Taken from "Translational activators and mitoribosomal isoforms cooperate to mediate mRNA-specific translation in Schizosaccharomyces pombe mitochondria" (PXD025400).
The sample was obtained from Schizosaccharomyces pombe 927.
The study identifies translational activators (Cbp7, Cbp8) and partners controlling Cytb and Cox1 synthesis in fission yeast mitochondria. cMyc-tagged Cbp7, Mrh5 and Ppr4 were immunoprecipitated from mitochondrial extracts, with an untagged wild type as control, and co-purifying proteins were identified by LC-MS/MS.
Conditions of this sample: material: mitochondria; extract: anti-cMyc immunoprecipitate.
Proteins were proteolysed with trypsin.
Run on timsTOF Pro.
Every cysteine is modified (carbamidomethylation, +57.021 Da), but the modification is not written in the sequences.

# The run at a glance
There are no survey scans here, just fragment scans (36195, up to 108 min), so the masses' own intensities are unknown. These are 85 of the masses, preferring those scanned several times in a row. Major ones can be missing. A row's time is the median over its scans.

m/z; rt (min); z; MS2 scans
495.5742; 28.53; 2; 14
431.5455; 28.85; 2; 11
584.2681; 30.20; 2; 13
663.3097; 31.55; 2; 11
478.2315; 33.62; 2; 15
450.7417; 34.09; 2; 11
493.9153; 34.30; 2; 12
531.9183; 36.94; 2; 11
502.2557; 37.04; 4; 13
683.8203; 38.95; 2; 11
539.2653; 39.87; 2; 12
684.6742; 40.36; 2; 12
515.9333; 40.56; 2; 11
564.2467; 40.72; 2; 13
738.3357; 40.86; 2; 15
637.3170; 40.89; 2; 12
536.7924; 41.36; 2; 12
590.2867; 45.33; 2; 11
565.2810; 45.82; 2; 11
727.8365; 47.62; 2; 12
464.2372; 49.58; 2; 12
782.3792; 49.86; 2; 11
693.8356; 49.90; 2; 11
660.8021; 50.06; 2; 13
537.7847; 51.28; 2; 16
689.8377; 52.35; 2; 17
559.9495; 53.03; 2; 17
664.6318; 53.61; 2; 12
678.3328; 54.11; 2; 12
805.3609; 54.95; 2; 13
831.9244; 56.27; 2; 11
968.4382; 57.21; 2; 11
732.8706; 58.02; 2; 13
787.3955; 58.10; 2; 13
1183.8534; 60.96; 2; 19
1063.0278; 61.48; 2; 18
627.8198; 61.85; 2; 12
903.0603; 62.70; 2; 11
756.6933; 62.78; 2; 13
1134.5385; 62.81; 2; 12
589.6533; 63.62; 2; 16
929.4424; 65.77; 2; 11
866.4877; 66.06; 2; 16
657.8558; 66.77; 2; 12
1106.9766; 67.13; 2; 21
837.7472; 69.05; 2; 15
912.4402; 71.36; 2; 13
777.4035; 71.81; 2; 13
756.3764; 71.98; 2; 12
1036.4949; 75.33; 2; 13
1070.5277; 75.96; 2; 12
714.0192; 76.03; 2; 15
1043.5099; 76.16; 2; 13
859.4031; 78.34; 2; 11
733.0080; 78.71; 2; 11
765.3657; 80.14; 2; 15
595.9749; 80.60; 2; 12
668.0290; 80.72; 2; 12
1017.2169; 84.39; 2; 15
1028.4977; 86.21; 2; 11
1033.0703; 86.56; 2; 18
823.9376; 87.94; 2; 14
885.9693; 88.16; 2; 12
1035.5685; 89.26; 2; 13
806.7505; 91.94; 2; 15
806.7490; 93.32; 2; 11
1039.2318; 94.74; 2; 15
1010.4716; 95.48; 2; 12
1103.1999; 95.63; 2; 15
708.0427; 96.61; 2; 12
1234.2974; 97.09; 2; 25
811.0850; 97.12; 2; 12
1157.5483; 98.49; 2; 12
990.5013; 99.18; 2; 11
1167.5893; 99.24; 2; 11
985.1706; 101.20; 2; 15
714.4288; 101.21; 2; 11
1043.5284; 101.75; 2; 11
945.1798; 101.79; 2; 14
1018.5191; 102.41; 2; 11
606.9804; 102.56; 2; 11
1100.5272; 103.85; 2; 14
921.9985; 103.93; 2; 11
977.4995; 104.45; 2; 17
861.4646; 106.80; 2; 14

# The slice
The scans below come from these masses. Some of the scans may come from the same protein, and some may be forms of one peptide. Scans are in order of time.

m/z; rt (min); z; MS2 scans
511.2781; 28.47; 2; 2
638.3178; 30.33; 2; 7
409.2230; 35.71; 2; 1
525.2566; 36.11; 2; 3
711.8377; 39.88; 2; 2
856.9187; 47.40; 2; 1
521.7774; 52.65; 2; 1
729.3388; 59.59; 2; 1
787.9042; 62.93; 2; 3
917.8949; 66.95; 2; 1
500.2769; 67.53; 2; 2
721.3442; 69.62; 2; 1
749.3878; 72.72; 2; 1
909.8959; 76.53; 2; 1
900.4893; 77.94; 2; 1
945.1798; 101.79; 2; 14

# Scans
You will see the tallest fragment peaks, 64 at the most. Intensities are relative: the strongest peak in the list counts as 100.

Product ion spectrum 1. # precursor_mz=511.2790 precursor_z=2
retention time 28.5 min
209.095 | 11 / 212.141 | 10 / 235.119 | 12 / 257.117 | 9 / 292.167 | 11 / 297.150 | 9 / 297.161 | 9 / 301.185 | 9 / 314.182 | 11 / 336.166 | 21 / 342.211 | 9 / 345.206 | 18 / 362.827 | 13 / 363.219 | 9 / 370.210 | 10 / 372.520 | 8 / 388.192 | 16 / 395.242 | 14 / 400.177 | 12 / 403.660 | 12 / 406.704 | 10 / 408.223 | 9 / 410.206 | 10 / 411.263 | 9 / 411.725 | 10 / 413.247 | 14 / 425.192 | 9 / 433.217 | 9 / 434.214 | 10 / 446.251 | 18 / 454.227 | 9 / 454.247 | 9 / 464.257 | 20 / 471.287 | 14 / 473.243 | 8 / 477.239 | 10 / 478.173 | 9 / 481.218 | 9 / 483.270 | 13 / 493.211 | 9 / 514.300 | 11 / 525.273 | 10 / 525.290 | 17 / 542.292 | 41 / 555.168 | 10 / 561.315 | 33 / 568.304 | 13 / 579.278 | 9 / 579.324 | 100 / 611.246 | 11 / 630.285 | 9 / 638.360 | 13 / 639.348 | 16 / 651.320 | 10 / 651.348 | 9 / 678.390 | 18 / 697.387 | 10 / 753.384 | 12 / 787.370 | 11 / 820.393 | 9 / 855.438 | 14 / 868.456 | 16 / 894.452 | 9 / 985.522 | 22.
Sequences that fit: no peptide assigned

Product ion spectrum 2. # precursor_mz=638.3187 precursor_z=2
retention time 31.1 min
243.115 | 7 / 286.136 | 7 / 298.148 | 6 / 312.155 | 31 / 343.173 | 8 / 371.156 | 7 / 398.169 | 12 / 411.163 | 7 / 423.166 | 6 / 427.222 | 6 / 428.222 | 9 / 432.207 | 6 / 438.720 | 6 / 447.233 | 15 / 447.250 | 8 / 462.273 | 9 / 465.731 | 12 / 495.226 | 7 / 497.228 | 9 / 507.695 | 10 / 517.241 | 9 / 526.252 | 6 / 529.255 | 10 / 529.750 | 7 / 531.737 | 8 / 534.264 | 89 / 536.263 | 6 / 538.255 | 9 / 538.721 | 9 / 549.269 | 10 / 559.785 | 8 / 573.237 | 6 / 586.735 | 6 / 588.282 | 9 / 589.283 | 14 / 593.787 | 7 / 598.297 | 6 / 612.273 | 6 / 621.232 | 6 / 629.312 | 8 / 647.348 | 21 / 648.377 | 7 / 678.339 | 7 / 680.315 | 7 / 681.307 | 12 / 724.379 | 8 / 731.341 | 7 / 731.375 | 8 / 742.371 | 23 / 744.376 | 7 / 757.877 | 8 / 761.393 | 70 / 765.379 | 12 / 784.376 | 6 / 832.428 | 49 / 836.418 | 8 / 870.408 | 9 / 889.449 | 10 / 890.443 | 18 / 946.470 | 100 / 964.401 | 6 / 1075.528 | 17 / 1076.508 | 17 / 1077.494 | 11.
Sequences that fit:
- VTEGGANLSSGQR (0.99)
Protein: ATP-binding cassette transporter abc2 (abc2, Q10185)
Matched peaks:
ion	m/z
y10+	946.470
y5+	534.264
y7+	761.393
y8+	832.428
b3-H2O+	312.155
b8+	742.371
y6+	647.348
y11+	1075.528
y4+	447.233
y11-H2O++	529.255
y9+	889.449
y11++	538.255
y5-NH3+	517.241
b6-H2O+	497.228
precursor-H2O++	629.312
y3-NH3+	343.173
y11-NH3++	529.750

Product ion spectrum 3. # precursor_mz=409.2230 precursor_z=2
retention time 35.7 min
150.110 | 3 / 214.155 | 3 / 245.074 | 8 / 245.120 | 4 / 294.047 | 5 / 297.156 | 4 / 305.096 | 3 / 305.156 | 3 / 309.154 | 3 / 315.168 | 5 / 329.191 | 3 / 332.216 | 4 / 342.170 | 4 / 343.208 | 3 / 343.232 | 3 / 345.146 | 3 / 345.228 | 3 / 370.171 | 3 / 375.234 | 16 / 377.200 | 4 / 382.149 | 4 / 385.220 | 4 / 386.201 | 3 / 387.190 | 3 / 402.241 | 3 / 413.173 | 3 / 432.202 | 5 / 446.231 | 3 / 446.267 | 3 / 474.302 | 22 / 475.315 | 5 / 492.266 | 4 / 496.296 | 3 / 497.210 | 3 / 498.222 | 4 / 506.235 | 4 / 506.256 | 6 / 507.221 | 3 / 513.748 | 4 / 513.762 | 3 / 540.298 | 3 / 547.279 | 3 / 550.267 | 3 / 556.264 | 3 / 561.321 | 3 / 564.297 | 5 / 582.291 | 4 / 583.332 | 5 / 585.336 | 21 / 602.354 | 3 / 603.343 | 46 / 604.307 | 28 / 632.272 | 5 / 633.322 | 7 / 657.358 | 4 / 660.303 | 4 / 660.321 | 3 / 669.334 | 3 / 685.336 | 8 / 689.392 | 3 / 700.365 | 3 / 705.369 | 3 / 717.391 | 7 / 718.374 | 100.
Sequences that fit:
- VDEVISR (0.85)
Protein: ATP-binding cassette transporter abc2 (abc2, Q10185)
Matched peaks:
ion	m/z
y6+	718.374
y5+	603.343
y4+	474.302
y5-H2O+	585.336
y3+	375.234
y2-NH3+	245.120
y6-H2O+	700.365

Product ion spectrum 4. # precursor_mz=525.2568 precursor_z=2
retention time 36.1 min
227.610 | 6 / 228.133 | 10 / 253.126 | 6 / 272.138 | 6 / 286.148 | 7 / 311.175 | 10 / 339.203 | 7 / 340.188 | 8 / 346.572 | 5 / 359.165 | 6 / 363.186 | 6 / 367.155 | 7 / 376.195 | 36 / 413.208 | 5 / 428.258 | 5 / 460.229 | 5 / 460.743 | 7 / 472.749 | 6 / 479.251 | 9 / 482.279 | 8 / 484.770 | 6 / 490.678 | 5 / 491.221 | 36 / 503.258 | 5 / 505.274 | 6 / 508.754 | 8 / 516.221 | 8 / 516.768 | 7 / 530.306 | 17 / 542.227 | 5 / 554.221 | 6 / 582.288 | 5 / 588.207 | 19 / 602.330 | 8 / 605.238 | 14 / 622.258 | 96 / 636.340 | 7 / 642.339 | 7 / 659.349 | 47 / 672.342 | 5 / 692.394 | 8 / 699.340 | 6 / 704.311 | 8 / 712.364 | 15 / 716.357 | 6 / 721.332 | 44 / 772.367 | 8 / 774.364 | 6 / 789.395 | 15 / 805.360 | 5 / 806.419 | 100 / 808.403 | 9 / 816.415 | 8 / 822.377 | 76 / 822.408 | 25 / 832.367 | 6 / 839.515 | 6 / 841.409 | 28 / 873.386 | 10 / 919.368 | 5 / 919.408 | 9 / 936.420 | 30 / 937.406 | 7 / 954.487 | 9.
Sequences that fit:
- INTVMDSNR (0.99)
Protein: ATP-binding cassette transporter abc2 (abc2, Q10185)
Matched peaks:
ion	m/z
y5+	622.258
y7+	822.377
y6+	721.332
y3+	376.195
y4+	491.221
y8+	936.420
y5-NH3+	605.238
b2+	228.133
b3-H2O+	311.175
y8-NH3+	919.408
y6-NH3+	704.311
y2-NH3+	272.138
y3-NH3+	359.165
y7-NH3+	805.360
b4+	428.258

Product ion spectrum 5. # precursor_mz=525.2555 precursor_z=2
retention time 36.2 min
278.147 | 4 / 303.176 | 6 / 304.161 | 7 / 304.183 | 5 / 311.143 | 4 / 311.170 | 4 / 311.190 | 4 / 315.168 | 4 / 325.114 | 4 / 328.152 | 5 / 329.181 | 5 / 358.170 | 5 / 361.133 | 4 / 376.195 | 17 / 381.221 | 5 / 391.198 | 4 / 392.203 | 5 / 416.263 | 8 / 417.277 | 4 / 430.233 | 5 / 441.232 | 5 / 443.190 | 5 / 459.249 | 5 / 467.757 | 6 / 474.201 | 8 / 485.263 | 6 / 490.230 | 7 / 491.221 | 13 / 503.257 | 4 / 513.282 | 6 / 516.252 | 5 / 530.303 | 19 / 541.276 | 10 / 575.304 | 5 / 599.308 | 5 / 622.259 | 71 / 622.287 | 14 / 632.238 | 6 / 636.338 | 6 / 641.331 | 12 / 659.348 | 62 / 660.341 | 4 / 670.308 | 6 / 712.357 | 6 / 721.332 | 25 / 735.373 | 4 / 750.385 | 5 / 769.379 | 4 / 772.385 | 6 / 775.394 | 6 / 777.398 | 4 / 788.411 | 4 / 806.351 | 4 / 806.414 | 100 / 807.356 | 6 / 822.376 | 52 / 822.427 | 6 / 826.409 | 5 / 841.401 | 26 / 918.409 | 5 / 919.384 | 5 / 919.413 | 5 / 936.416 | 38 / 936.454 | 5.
The same precursor as scan 4 and at about the same time. The peaks in common include that scan's y3+, y4+, y5+, y6+, y7+ and y8+.
Sequences that fit:
- INTVMDSNR (0.99)
Protein: ATP-binding cassette transporter abc2 (abc2, Q10185)
Matched peaks:
ion	m/z
y5+	622.259
y7+	822.376
y8+	936.416
y6+	721.332
y3+	376.195
y4+	491.221
b5-H2O+	541.276
y4-NH3+	474.201
y8-H2O+ 13C	919.413
precursor-H2O++	516.252
y8-NH3+	919.384
b3+	329.181
y8-H2O+	918.409
b3-H2O+	311.170
internal NTV	315.168
Likely also present: DKFENLGAR (2+), giving y3+ 303.176, b3+ 391.198, y4+ 416.263, y5+ 530.303, y6+ 659.348, y7+ 806.414

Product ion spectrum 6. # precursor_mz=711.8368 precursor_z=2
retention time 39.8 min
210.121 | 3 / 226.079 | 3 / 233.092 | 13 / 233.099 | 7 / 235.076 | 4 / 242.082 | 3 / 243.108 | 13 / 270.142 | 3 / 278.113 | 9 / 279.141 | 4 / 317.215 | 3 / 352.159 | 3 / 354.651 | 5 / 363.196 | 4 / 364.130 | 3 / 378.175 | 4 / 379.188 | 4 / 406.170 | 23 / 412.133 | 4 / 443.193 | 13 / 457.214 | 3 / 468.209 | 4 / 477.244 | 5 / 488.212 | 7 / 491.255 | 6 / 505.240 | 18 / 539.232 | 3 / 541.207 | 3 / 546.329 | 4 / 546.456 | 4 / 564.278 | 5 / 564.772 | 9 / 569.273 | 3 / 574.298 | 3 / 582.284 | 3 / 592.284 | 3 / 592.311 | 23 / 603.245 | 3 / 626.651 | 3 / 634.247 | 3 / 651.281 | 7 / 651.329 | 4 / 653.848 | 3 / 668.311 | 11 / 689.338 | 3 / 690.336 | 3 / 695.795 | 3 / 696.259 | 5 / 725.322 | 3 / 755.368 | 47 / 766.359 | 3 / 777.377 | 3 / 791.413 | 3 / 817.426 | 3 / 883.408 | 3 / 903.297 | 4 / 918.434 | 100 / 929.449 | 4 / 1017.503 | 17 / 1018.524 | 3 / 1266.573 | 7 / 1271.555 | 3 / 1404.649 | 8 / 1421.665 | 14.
Sequences that fit:
- YNQVYYTQTSR (0.99)
Protein: ATP-binding cassette transporter abc2 (abc2, Q10185)
Matched peaks:
ion	m/z
y7+	918.434
y6+	755.368
b3+	406.170
y5+	592.311
b4+	505.240
y8+	1017.503
internal NQ	243.108
b5+	668.311
b2+	278.113
y9-NH3++	564.772
b4-NH3+	488.212
b5-NH3+	651.281
y4+	491.255
y9-H2O++	564.278
a4+	477.244
y3+	363.196
a3+	378.175
y5-H2O+	574.298

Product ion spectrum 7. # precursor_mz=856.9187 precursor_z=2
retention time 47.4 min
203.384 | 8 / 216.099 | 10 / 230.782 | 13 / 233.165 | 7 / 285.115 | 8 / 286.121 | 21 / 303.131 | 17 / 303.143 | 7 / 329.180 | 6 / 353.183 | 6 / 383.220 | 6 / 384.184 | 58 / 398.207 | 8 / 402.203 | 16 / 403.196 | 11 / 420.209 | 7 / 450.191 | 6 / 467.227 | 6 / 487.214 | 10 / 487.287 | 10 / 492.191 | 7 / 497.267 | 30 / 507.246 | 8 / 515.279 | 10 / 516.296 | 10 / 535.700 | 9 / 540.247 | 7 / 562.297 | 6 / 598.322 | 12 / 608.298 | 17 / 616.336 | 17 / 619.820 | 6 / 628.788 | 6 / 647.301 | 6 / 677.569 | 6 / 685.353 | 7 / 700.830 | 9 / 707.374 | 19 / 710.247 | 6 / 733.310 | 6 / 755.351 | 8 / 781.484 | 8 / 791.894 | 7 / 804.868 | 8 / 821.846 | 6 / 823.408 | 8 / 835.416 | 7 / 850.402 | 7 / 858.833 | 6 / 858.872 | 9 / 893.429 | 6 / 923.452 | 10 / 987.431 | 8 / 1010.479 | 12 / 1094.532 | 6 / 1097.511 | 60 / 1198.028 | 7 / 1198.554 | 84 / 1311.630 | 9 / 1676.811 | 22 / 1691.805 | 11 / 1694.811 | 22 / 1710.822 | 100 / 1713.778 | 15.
Sequences that fit:
- SQSVITSSTDVTSSASR (0.99)
Protein: ATP-binding cassette transporter abc2 (abc2, Q10185)
Matched peaks:
ion	m/z
y12+	1198.554
y11+	1097.511
b4-H2O+	384.184
b5-H2O+	497.267
y7+	707.374
b3+	303.131
b6+	616.336
y6+	608.298
b4+	402.203
y10+	1010.479
b6-H2O+	598.322
y4-NH3+	403.196
b2+	216.099
a5+	487.287
b5+	515.279
y9+	923.452
y13+	1311.630
y5+	507.246
b3-H2O+	285.115
b7-H2O+	685.353
y11-H2O++	540.247

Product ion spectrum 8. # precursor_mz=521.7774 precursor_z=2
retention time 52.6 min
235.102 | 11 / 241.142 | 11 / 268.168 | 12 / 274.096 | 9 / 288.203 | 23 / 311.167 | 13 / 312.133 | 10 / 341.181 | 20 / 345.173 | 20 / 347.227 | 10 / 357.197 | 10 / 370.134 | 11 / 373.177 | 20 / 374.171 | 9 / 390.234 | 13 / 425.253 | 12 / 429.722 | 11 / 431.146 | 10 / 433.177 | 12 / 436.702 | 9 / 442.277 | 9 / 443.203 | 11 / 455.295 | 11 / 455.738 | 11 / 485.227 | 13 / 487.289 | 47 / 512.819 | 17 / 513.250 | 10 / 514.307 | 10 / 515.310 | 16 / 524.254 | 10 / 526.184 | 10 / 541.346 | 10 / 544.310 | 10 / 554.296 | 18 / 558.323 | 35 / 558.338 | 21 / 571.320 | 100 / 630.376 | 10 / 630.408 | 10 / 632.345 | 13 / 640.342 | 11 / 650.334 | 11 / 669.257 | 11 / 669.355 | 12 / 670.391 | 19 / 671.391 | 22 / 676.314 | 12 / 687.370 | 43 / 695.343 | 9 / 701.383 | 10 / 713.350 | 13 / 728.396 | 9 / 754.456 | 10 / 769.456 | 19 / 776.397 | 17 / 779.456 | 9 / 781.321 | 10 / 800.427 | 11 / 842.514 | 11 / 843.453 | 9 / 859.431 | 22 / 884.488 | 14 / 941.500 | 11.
Sequences that fit:
- TGDVVPADLR (0.99)
Protein: Sodium/potassium exporting P-type ATPase cta3 (cta3, P22189)
Matched peaks:
ion	m/z
y5+	571.320
y2+	288.203
b4+	373.177
y6+	670.391
y7+	769.456
y5-NH3+	554.296
y8+	884.488
internal VPA	268.168
y9+	941.500
b7+	640.342

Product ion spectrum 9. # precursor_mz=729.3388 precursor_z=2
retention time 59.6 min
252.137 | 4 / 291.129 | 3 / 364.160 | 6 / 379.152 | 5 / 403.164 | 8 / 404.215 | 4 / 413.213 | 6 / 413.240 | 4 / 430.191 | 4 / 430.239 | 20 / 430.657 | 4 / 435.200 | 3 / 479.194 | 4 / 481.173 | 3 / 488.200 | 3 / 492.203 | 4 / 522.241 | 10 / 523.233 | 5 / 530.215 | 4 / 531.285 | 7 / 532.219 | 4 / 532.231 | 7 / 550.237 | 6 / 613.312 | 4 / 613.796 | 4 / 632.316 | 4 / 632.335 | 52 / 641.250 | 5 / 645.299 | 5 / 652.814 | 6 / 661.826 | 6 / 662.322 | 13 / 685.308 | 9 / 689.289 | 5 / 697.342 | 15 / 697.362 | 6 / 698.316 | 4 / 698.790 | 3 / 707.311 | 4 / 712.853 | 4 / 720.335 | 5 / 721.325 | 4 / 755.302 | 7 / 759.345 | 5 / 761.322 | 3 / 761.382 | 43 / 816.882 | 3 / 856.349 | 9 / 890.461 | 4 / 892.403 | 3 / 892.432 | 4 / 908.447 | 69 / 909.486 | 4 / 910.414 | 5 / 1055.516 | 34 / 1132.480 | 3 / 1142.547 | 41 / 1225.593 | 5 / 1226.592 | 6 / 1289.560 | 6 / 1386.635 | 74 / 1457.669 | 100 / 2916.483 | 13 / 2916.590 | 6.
Sequences that fit:
- APM[Oxidation]SFFETTPTGR (0.99)
Protein: ATP-binding cassette transporter abc2 (abc2, Q10185)
Matched peaks:
ion	m/z
precursor+	1457.669
y12+	1386.635
y8+	908.447
y6+	632.335
y7+	761.382
y10+	1142.547
y9+	1055.516
y4+	430.239
precursor-CH4SO++	697.342
a5+	522.241
y12-NH3++	685.308
b4+	403.164
y5+	531.285
internal PM[Oxidation]SFFE	755.302
b5+	550.237
y4-NH3+	413.213
precursor-H2O++	720.335
y11++	645.299
internal PM[Oxidation]SF	479.194
b5-H2O+	532.219

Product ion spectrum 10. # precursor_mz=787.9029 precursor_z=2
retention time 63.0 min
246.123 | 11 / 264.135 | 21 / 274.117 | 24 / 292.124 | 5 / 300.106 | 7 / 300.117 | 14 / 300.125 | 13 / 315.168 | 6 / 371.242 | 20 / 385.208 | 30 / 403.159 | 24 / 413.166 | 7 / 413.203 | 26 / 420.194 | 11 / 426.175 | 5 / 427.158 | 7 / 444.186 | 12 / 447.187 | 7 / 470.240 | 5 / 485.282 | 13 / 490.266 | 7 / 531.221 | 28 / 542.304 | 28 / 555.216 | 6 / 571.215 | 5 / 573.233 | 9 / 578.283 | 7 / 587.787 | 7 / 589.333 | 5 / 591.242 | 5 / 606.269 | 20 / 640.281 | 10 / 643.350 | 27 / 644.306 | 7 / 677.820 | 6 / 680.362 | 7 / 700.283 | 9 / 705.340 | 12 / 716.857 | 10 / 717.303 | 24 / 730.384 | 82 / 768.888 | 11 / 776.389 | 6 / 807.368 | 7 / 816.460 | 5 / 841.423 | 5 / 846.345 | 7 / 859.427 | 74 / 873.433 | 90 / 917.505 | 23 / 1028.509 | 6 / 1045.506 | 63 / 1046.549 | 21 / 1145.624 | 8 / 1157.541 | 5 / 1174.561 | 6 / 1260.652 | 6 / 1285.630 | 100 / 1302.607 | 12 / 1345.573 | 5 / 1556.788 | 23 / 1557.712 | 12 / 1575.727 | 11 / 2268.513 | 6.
Sequences that fit:
- QSVDVETNIVSVER (0.90)
Protein: ATP-binding cassette transporter abc2 (abc2, Q10185)
Matched peaks:
ion	m/z
y8+	917.505
y9+	1046.549
y10+	1145.624
y12++	680.362
b4-NH3+	413.166
y4+	490.266
b3+	315.168
y11+	1260.652
y5+	589.333
y7+	816.460
Likely also present: SWEQWESTGNPVR (2+), giving y3+ 371.242, y4+ 485.282, b4+ 531.221, y5+ 542.304, b5+ 717.303, y7+ 730.384, b6+ 846.345, y8+ 859.427, y9+ 1045.506, y11+ 1302.607

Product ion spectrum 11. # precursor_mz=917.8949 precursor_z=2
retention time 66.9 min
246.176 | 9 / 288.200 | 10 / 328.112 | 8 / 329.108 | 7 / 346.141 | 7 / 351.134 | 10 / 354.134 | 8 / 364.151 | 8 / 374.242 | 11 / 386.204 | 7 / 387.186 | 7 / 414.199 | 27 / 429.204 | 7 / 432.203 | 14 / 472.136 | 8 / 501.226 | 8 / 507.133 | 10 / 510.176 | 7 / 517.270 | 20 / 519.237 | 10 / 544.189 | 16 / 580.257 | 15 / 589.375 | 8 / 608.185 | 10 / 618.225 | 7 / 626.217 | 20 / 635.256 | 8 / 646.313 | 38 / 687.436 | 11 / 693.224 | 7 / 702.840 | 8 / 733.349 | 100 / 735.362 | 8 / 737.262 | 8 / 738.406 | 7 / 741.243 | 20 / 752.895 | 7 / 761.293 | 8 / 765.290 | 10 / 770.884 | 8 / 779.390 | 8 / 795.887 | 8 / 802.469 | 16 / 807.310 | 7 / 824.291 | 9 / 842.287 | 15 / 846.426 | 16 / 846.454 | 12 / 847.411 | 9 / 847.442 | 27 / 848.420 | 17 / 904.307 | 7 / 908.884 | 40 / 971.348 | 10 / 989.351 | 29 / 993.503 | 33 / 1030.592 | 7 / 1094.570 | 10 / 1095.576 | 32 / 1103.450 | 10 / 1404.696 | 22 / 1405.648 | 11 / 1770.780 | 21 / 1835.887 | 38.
Sequences that fit:
- AYDM[Oxidation]EDTFISENDIR (0.99)
Protein: ATP-binding cassette transporter abc2 (abc2, Q10185)
Matched peaks:
ion	m/z
y6+	733.349
precursor-H2O++	908.884
y5+	646.313
y8+	993.503
b8+	989.351
y4+	517.270
b5+	626.217
b6+	741.243
y7+	846.426
b7+	842.287
y2+	288.200
b8-H2O+	971.348
b7-H2O+	824.291
internal DTF	364.151
internal DTF-H2O	346.141
y3-NH3+	386.204
Likely also present: ASSSVSGDDDLDVTIQVK (2+), giving y3+ 374.242, b6+ 519.237, y6+ 687.436, y7+ 802.469

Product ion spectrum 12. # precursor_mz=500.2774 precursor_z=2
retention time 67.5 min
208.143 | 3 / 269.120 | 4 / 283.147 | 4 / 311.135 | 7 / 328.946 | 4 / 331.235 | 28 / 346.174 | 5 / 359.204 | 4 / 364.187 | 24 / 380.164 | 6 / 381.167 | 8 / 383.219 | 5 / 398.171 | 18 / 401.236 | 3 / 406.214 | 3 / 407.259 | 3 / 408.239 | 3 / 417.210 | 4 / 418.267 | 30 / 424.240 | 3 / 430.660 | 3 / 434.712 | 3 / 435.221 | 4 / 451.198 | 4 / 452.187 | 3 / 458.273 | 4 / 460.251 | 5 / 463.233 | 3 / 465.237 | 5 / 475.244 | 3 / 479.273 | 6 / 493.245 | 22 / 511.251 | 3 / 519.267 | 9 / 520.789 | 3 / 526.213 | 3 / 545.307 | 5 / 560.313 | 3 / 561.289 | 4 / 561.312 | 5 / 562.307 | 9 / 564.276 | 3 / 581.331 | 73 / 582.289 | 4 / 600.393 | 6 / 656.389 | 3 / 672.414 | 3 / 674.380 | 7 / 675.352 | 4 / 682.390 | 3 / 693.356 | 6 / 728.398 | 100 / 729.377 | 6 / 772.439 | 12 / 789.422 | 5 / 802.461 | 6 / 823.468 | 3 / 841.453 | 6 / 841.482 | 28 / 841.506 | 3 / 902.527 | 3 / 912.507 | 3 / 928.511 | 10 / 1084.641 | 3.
Sequences that fit:
- ASLFYSLAK (0.99)
Protein: ATP-binding cassette transporter abc2 (abc2, Q10185)
Matched peaks:
ion	m/z
y6+	728.398
y5+	581.331
y4+	418.267
y7+	841.482
y3+	331.235
internal YSL	364.187
internal FYS	398.171
y8+	928.511
internal YSL-H2O	346.174
internal YSLA	435.221
b5+	582.289
internal SLFY	511.251
y7-H2O+	823.468
y4-NH3+	401.236
b5-H2O+	564.276

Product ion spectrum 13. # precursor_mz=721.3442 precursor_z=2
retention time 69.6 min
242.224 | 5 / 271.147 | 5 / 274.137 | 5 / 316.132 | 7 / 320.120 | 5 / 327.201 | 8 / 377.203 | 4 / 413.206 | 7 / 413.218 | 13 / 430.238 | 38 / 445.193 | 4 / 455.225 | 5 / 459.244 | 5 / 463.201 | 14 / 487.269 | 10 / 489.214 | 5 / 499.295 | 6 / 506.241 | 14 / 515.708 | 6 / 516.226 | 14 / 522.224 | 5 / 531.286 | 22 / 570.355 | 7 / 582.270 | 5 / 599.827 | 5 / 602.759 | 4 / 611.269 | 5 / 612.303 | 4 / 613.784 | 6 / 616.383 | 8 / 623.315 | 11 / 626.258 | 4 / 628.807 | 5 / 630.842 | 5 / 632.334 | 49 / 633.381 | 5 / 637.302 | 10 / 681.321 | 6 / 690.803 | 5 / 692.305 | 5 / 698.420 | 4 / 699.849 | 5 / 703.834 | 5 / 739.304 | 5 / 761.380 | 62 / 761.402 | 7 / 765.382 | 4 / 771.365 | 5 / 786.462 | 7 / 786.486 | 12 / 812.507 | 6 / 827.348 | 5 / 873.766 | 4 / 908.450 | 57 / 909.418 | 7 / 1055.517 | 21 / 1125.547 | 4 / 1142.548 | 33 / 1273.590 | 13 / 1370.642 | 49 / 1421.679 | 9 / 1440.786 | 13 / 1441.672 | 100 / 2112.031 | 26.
Against scan 9, the neutral mass is about 15.99 Da lighter. Shared peaks include that scan's y4+, y5+, y6+, y7+, y8+, y9+ and y10+. Moved by the same mass, divided by the ion's charge: that scan's y11++ to 637.302, y12+ to 1370.642.
Sequences that fit:
- APMSFFETTPTGR (0.99)
Protein: ATP-binding cassette transporter abc2 (abc2, Q10185)
Matched peaks:
ion	m/z
precursor+	1441.672
y7+	761.380
y8+	908.450
y12+	1370.642
y6+	632.334
y4+	430.238
y10+	1142.548
y5+	531.286
y9+	1055.517
internal PMSF	463.201
b5-H2O+	516.226
y4-NH3+	413.218
y11+	1273.590
y11++	637.302
internal PMS	316.132

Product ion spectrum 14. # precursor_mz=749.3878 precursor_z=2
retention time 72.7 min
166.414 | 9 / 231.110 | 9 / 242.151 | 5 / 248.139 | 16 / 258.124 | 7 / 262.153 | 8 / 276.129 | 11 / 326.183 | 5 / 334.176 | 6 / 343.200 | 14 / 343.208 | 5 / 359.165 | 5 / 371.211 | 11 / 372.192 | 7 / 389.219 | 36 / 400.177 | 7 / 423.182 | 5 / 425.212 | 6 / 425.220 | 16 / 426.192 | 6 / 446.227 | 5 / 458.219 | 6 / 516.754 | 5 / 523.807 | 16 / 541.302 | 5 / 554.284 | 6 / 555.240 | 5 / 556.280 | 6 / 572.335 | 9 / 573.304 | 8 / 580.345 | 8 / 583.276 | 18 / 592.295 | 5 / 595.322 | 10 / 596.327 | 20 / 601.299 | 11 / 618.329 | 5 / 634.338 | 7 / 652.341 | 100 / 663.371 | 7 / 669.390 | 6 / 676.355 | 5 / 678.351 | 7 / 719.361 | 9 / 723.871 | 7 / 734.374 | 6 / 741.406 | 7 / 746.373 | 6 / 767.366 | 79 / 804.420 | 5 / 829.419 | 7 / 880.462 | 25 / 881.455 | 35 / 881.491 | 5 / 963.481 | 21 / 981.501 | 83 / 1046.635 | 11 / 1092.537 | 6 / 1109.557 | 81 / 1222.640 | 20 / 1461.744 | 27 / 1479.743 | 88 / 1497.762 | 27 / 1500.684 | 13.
Sequences that fit:
- QFIQTLDGGLYSR (0.99)
Protein: ATP-binding cassette transporter abc2 (abc2, Q10185)
Matched peaks:
ion	m/z
y6+	652.341
y9+	981.501
y10+	1109.557
y7+	767.366
b3+	389.219
precursor+	1497.762
y8+	880.462
y9-H2O+	963.481
y11+	1222.640
a2+	248.139
internal IQT	343.200
b2+	276.129
b3-H2O+	371.211
b5-NH3+	601.299
y5+	595.322
y2+	262.153
b7-NH3+	829.419
b3-NH3+	372.192
y6-H2O+	634.338
b2-H2O+	258.124
y10-NH3+	1092.537
y3+	425.212
internal GLY	334.176
b5+	618.329
y12-H2O++	676.355
internal IQ	242.151

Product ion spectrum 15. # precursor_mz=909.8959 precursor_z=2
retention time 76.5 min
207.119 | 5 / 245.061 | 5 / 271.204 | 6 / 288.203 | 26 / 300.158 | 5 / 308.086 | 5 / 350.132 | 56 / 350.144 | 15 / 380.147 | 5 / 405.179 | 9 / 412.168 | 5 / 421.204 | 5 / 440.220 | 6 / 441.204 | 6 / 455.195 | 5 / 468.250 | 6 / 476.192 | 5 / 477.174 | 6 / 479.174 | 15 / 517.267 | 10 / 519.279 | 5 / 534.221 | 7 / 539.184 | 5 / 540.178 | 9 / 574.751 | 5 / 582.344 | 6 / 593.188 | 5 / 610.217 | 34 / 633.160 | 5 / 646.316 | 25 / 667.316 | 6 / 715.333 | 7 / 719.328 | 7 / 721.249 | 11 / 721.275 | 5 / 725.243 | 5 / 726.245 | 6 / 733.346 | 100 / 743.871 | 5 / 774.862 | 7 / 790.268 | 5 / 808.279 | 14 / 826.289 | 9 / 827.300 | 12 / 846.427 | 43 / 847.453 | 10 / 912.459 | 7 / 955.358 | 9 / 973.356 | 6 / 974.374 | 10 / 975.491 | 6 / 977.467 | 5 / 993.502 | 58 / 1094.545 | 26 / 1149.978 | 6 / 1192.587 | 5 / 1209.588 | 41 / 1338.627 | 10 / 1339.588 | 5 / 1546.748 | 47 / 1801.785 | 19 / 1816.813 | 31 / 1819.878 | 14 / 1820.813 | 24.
Against scan 11, this peptide measures about 16.00 Da lighter. Recurring here: that scan's y2+, y4+, y5+, y6+, y7+ and y8+. Shifted by that mass: that scan's b5+ to 610.217, b6+ to 725.243, b7+ to 826.289, b8+ to 973.356.
Sequences that fit:
- AYDMEDTFISENDIR (0.99)
Protein: ATP-binding cassette transporter abc2 (abc2, Q10185)
Matched peaks:
ion	m/z
y6+	733.346
y8+	993.502
b3+	350.132
y7+	846.427
y10+	1209.588
b5+	610.217
y9+	1094.545
y2+	288.203
y5+	646.316
b7-H2O+	808.279
y4+	517.267
y11+	1338.627
b7+	826.289
b8-H2O+	955.358
y6-H2O+	715.333
y8-H2O+	975.491
b8+	973.356
b6+	725.243

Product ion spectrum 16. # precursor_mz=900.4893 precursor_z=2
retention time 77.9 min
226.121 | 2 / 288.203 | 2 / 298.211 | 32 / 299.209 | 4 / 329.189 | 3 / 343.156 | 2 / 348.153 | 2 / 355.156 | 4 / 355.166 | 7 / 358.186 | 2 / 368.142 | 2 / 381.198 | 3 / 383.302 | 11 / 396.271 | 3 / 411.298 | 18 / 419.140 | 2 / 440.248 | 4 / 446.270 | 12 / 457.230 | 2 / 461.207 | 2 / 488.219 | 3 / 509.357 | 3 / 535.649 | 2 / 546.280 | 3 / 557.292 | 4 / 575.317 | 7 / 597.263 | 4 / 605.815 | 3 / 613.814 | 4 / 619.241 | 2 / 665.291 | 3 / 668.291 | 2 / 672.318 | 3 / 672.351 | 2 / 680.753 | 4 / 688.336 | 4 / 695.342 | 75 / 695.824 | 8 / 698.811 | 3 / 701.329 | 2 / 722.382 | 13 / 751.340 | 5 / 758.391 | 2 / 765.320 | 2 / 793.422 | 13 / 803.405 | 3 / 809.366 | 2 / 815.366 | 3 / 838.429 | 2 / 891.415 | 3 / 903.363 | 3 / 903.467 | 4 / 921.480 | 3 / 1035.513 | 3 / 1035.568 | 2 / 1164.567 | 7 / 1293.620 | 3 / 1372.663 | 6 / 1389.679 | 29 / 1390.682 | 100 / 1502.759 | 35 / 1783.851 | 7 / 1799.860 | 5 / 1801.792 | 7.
Sequences that fit:
- LAIIPQENQAFEGTIR (0.99)
Protein: ATP-binding cassette transporter abc2 (abc2, Q10185)
Matched peaks:
ion	m/z
y12++	695.342
y13+	1502.759
b3+	298.211
y12+	1389.679
b4+	411.298
y6+	722.382
y7+	793.422
y4+	446.270
a4+	383.302
y10+	1164.567
y5+	575.317
y12-NH3+	1372.663
internal PQENQ	597.263
y8-H2O+	903.467
y9+	1035.513
y8+	921.480
y2+	288.203
internal AFE	348.153

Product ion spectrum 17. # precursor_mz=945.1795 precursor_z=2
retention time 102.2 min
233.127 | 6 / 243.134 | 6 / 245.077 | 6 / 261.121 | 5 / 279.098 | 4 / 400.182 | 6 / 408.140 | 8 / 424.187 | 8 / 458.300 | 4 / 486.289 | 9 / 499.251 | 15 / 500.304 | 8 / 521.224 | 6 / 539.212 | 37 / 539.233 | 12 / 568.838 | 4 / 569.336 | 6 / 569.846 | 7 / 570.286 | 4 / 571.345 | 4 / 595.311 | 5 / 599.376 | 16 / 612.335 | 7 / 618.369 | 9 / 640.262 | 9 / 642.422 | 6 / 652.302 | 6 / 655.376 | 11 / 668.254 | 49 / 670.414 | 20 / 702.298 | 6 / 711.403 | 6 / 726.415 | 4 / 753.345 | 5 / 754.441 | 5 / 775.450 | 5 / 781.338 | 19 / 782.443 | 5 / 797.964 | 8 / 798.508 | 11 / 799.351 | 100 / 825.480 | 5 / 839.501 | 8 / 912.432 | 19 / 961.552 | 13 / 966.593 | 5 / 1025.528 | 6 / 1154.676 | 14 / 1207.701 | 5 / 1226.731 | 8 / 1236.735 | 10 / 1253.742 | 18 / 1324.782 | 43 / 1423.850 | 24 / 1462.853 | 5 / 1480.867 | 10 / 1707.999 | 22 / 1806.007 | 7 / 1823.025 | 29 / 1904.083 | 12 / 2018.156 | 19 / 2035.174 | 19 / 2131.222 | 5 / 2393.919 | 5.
Sequences that fit: no peptide assigned

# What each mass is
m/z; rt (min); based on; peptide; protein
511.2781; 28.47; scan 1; unlabelled; -
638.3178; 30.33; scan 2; VTEGGANLSSGQR; abc2
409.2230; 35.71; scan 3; VDEVISR; abc2
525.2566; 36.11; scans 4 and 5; INTVMDSNR; abc2
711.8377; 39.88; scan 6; YNQVYYTQTSR; abc2
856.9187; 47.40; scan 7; SQSVITSSTDVTSSASR; abc2
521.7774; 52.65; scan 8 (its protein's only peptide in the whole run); TGDVVPADLR; cta3 (rests on one peptide)
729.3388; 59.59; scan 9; APM[Oxidation]SFFETTPTGR; abc2
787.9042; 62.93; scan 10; QSVDVETNIVSVER; abc2
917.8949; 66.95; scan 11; AYDM[Oxidation]EDTFISENDIR; abc2
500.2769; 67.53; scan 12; ASLFYSLAK; abc2
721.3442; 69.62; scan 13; APMSFFETTPTGR; abc2
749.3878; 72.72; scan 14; QFIQTLDGGLYSR; abc2
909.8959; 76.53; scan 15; AYDMEDTFISENDIR; abc2
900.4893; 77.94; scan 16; LAIIPQENQAFEGTIR; abc2
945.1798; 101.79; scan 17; unlabelled; -

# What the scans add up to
- Scans 2, 3, 4, 5, 6, 7, 9, 10, 11, 12, 13, 14, 15 and 16: 11 peptides of ATP-binding cassette transporter abc2 (abc2, Q10185). These scans cover residues 841-857, 1003-1015, 1027-1033, 1072-1082, 1111-1125, 1196-1209, 1316-1331, 1356-1381, 1434-1442 and 1465-1473 of its 1478 residues.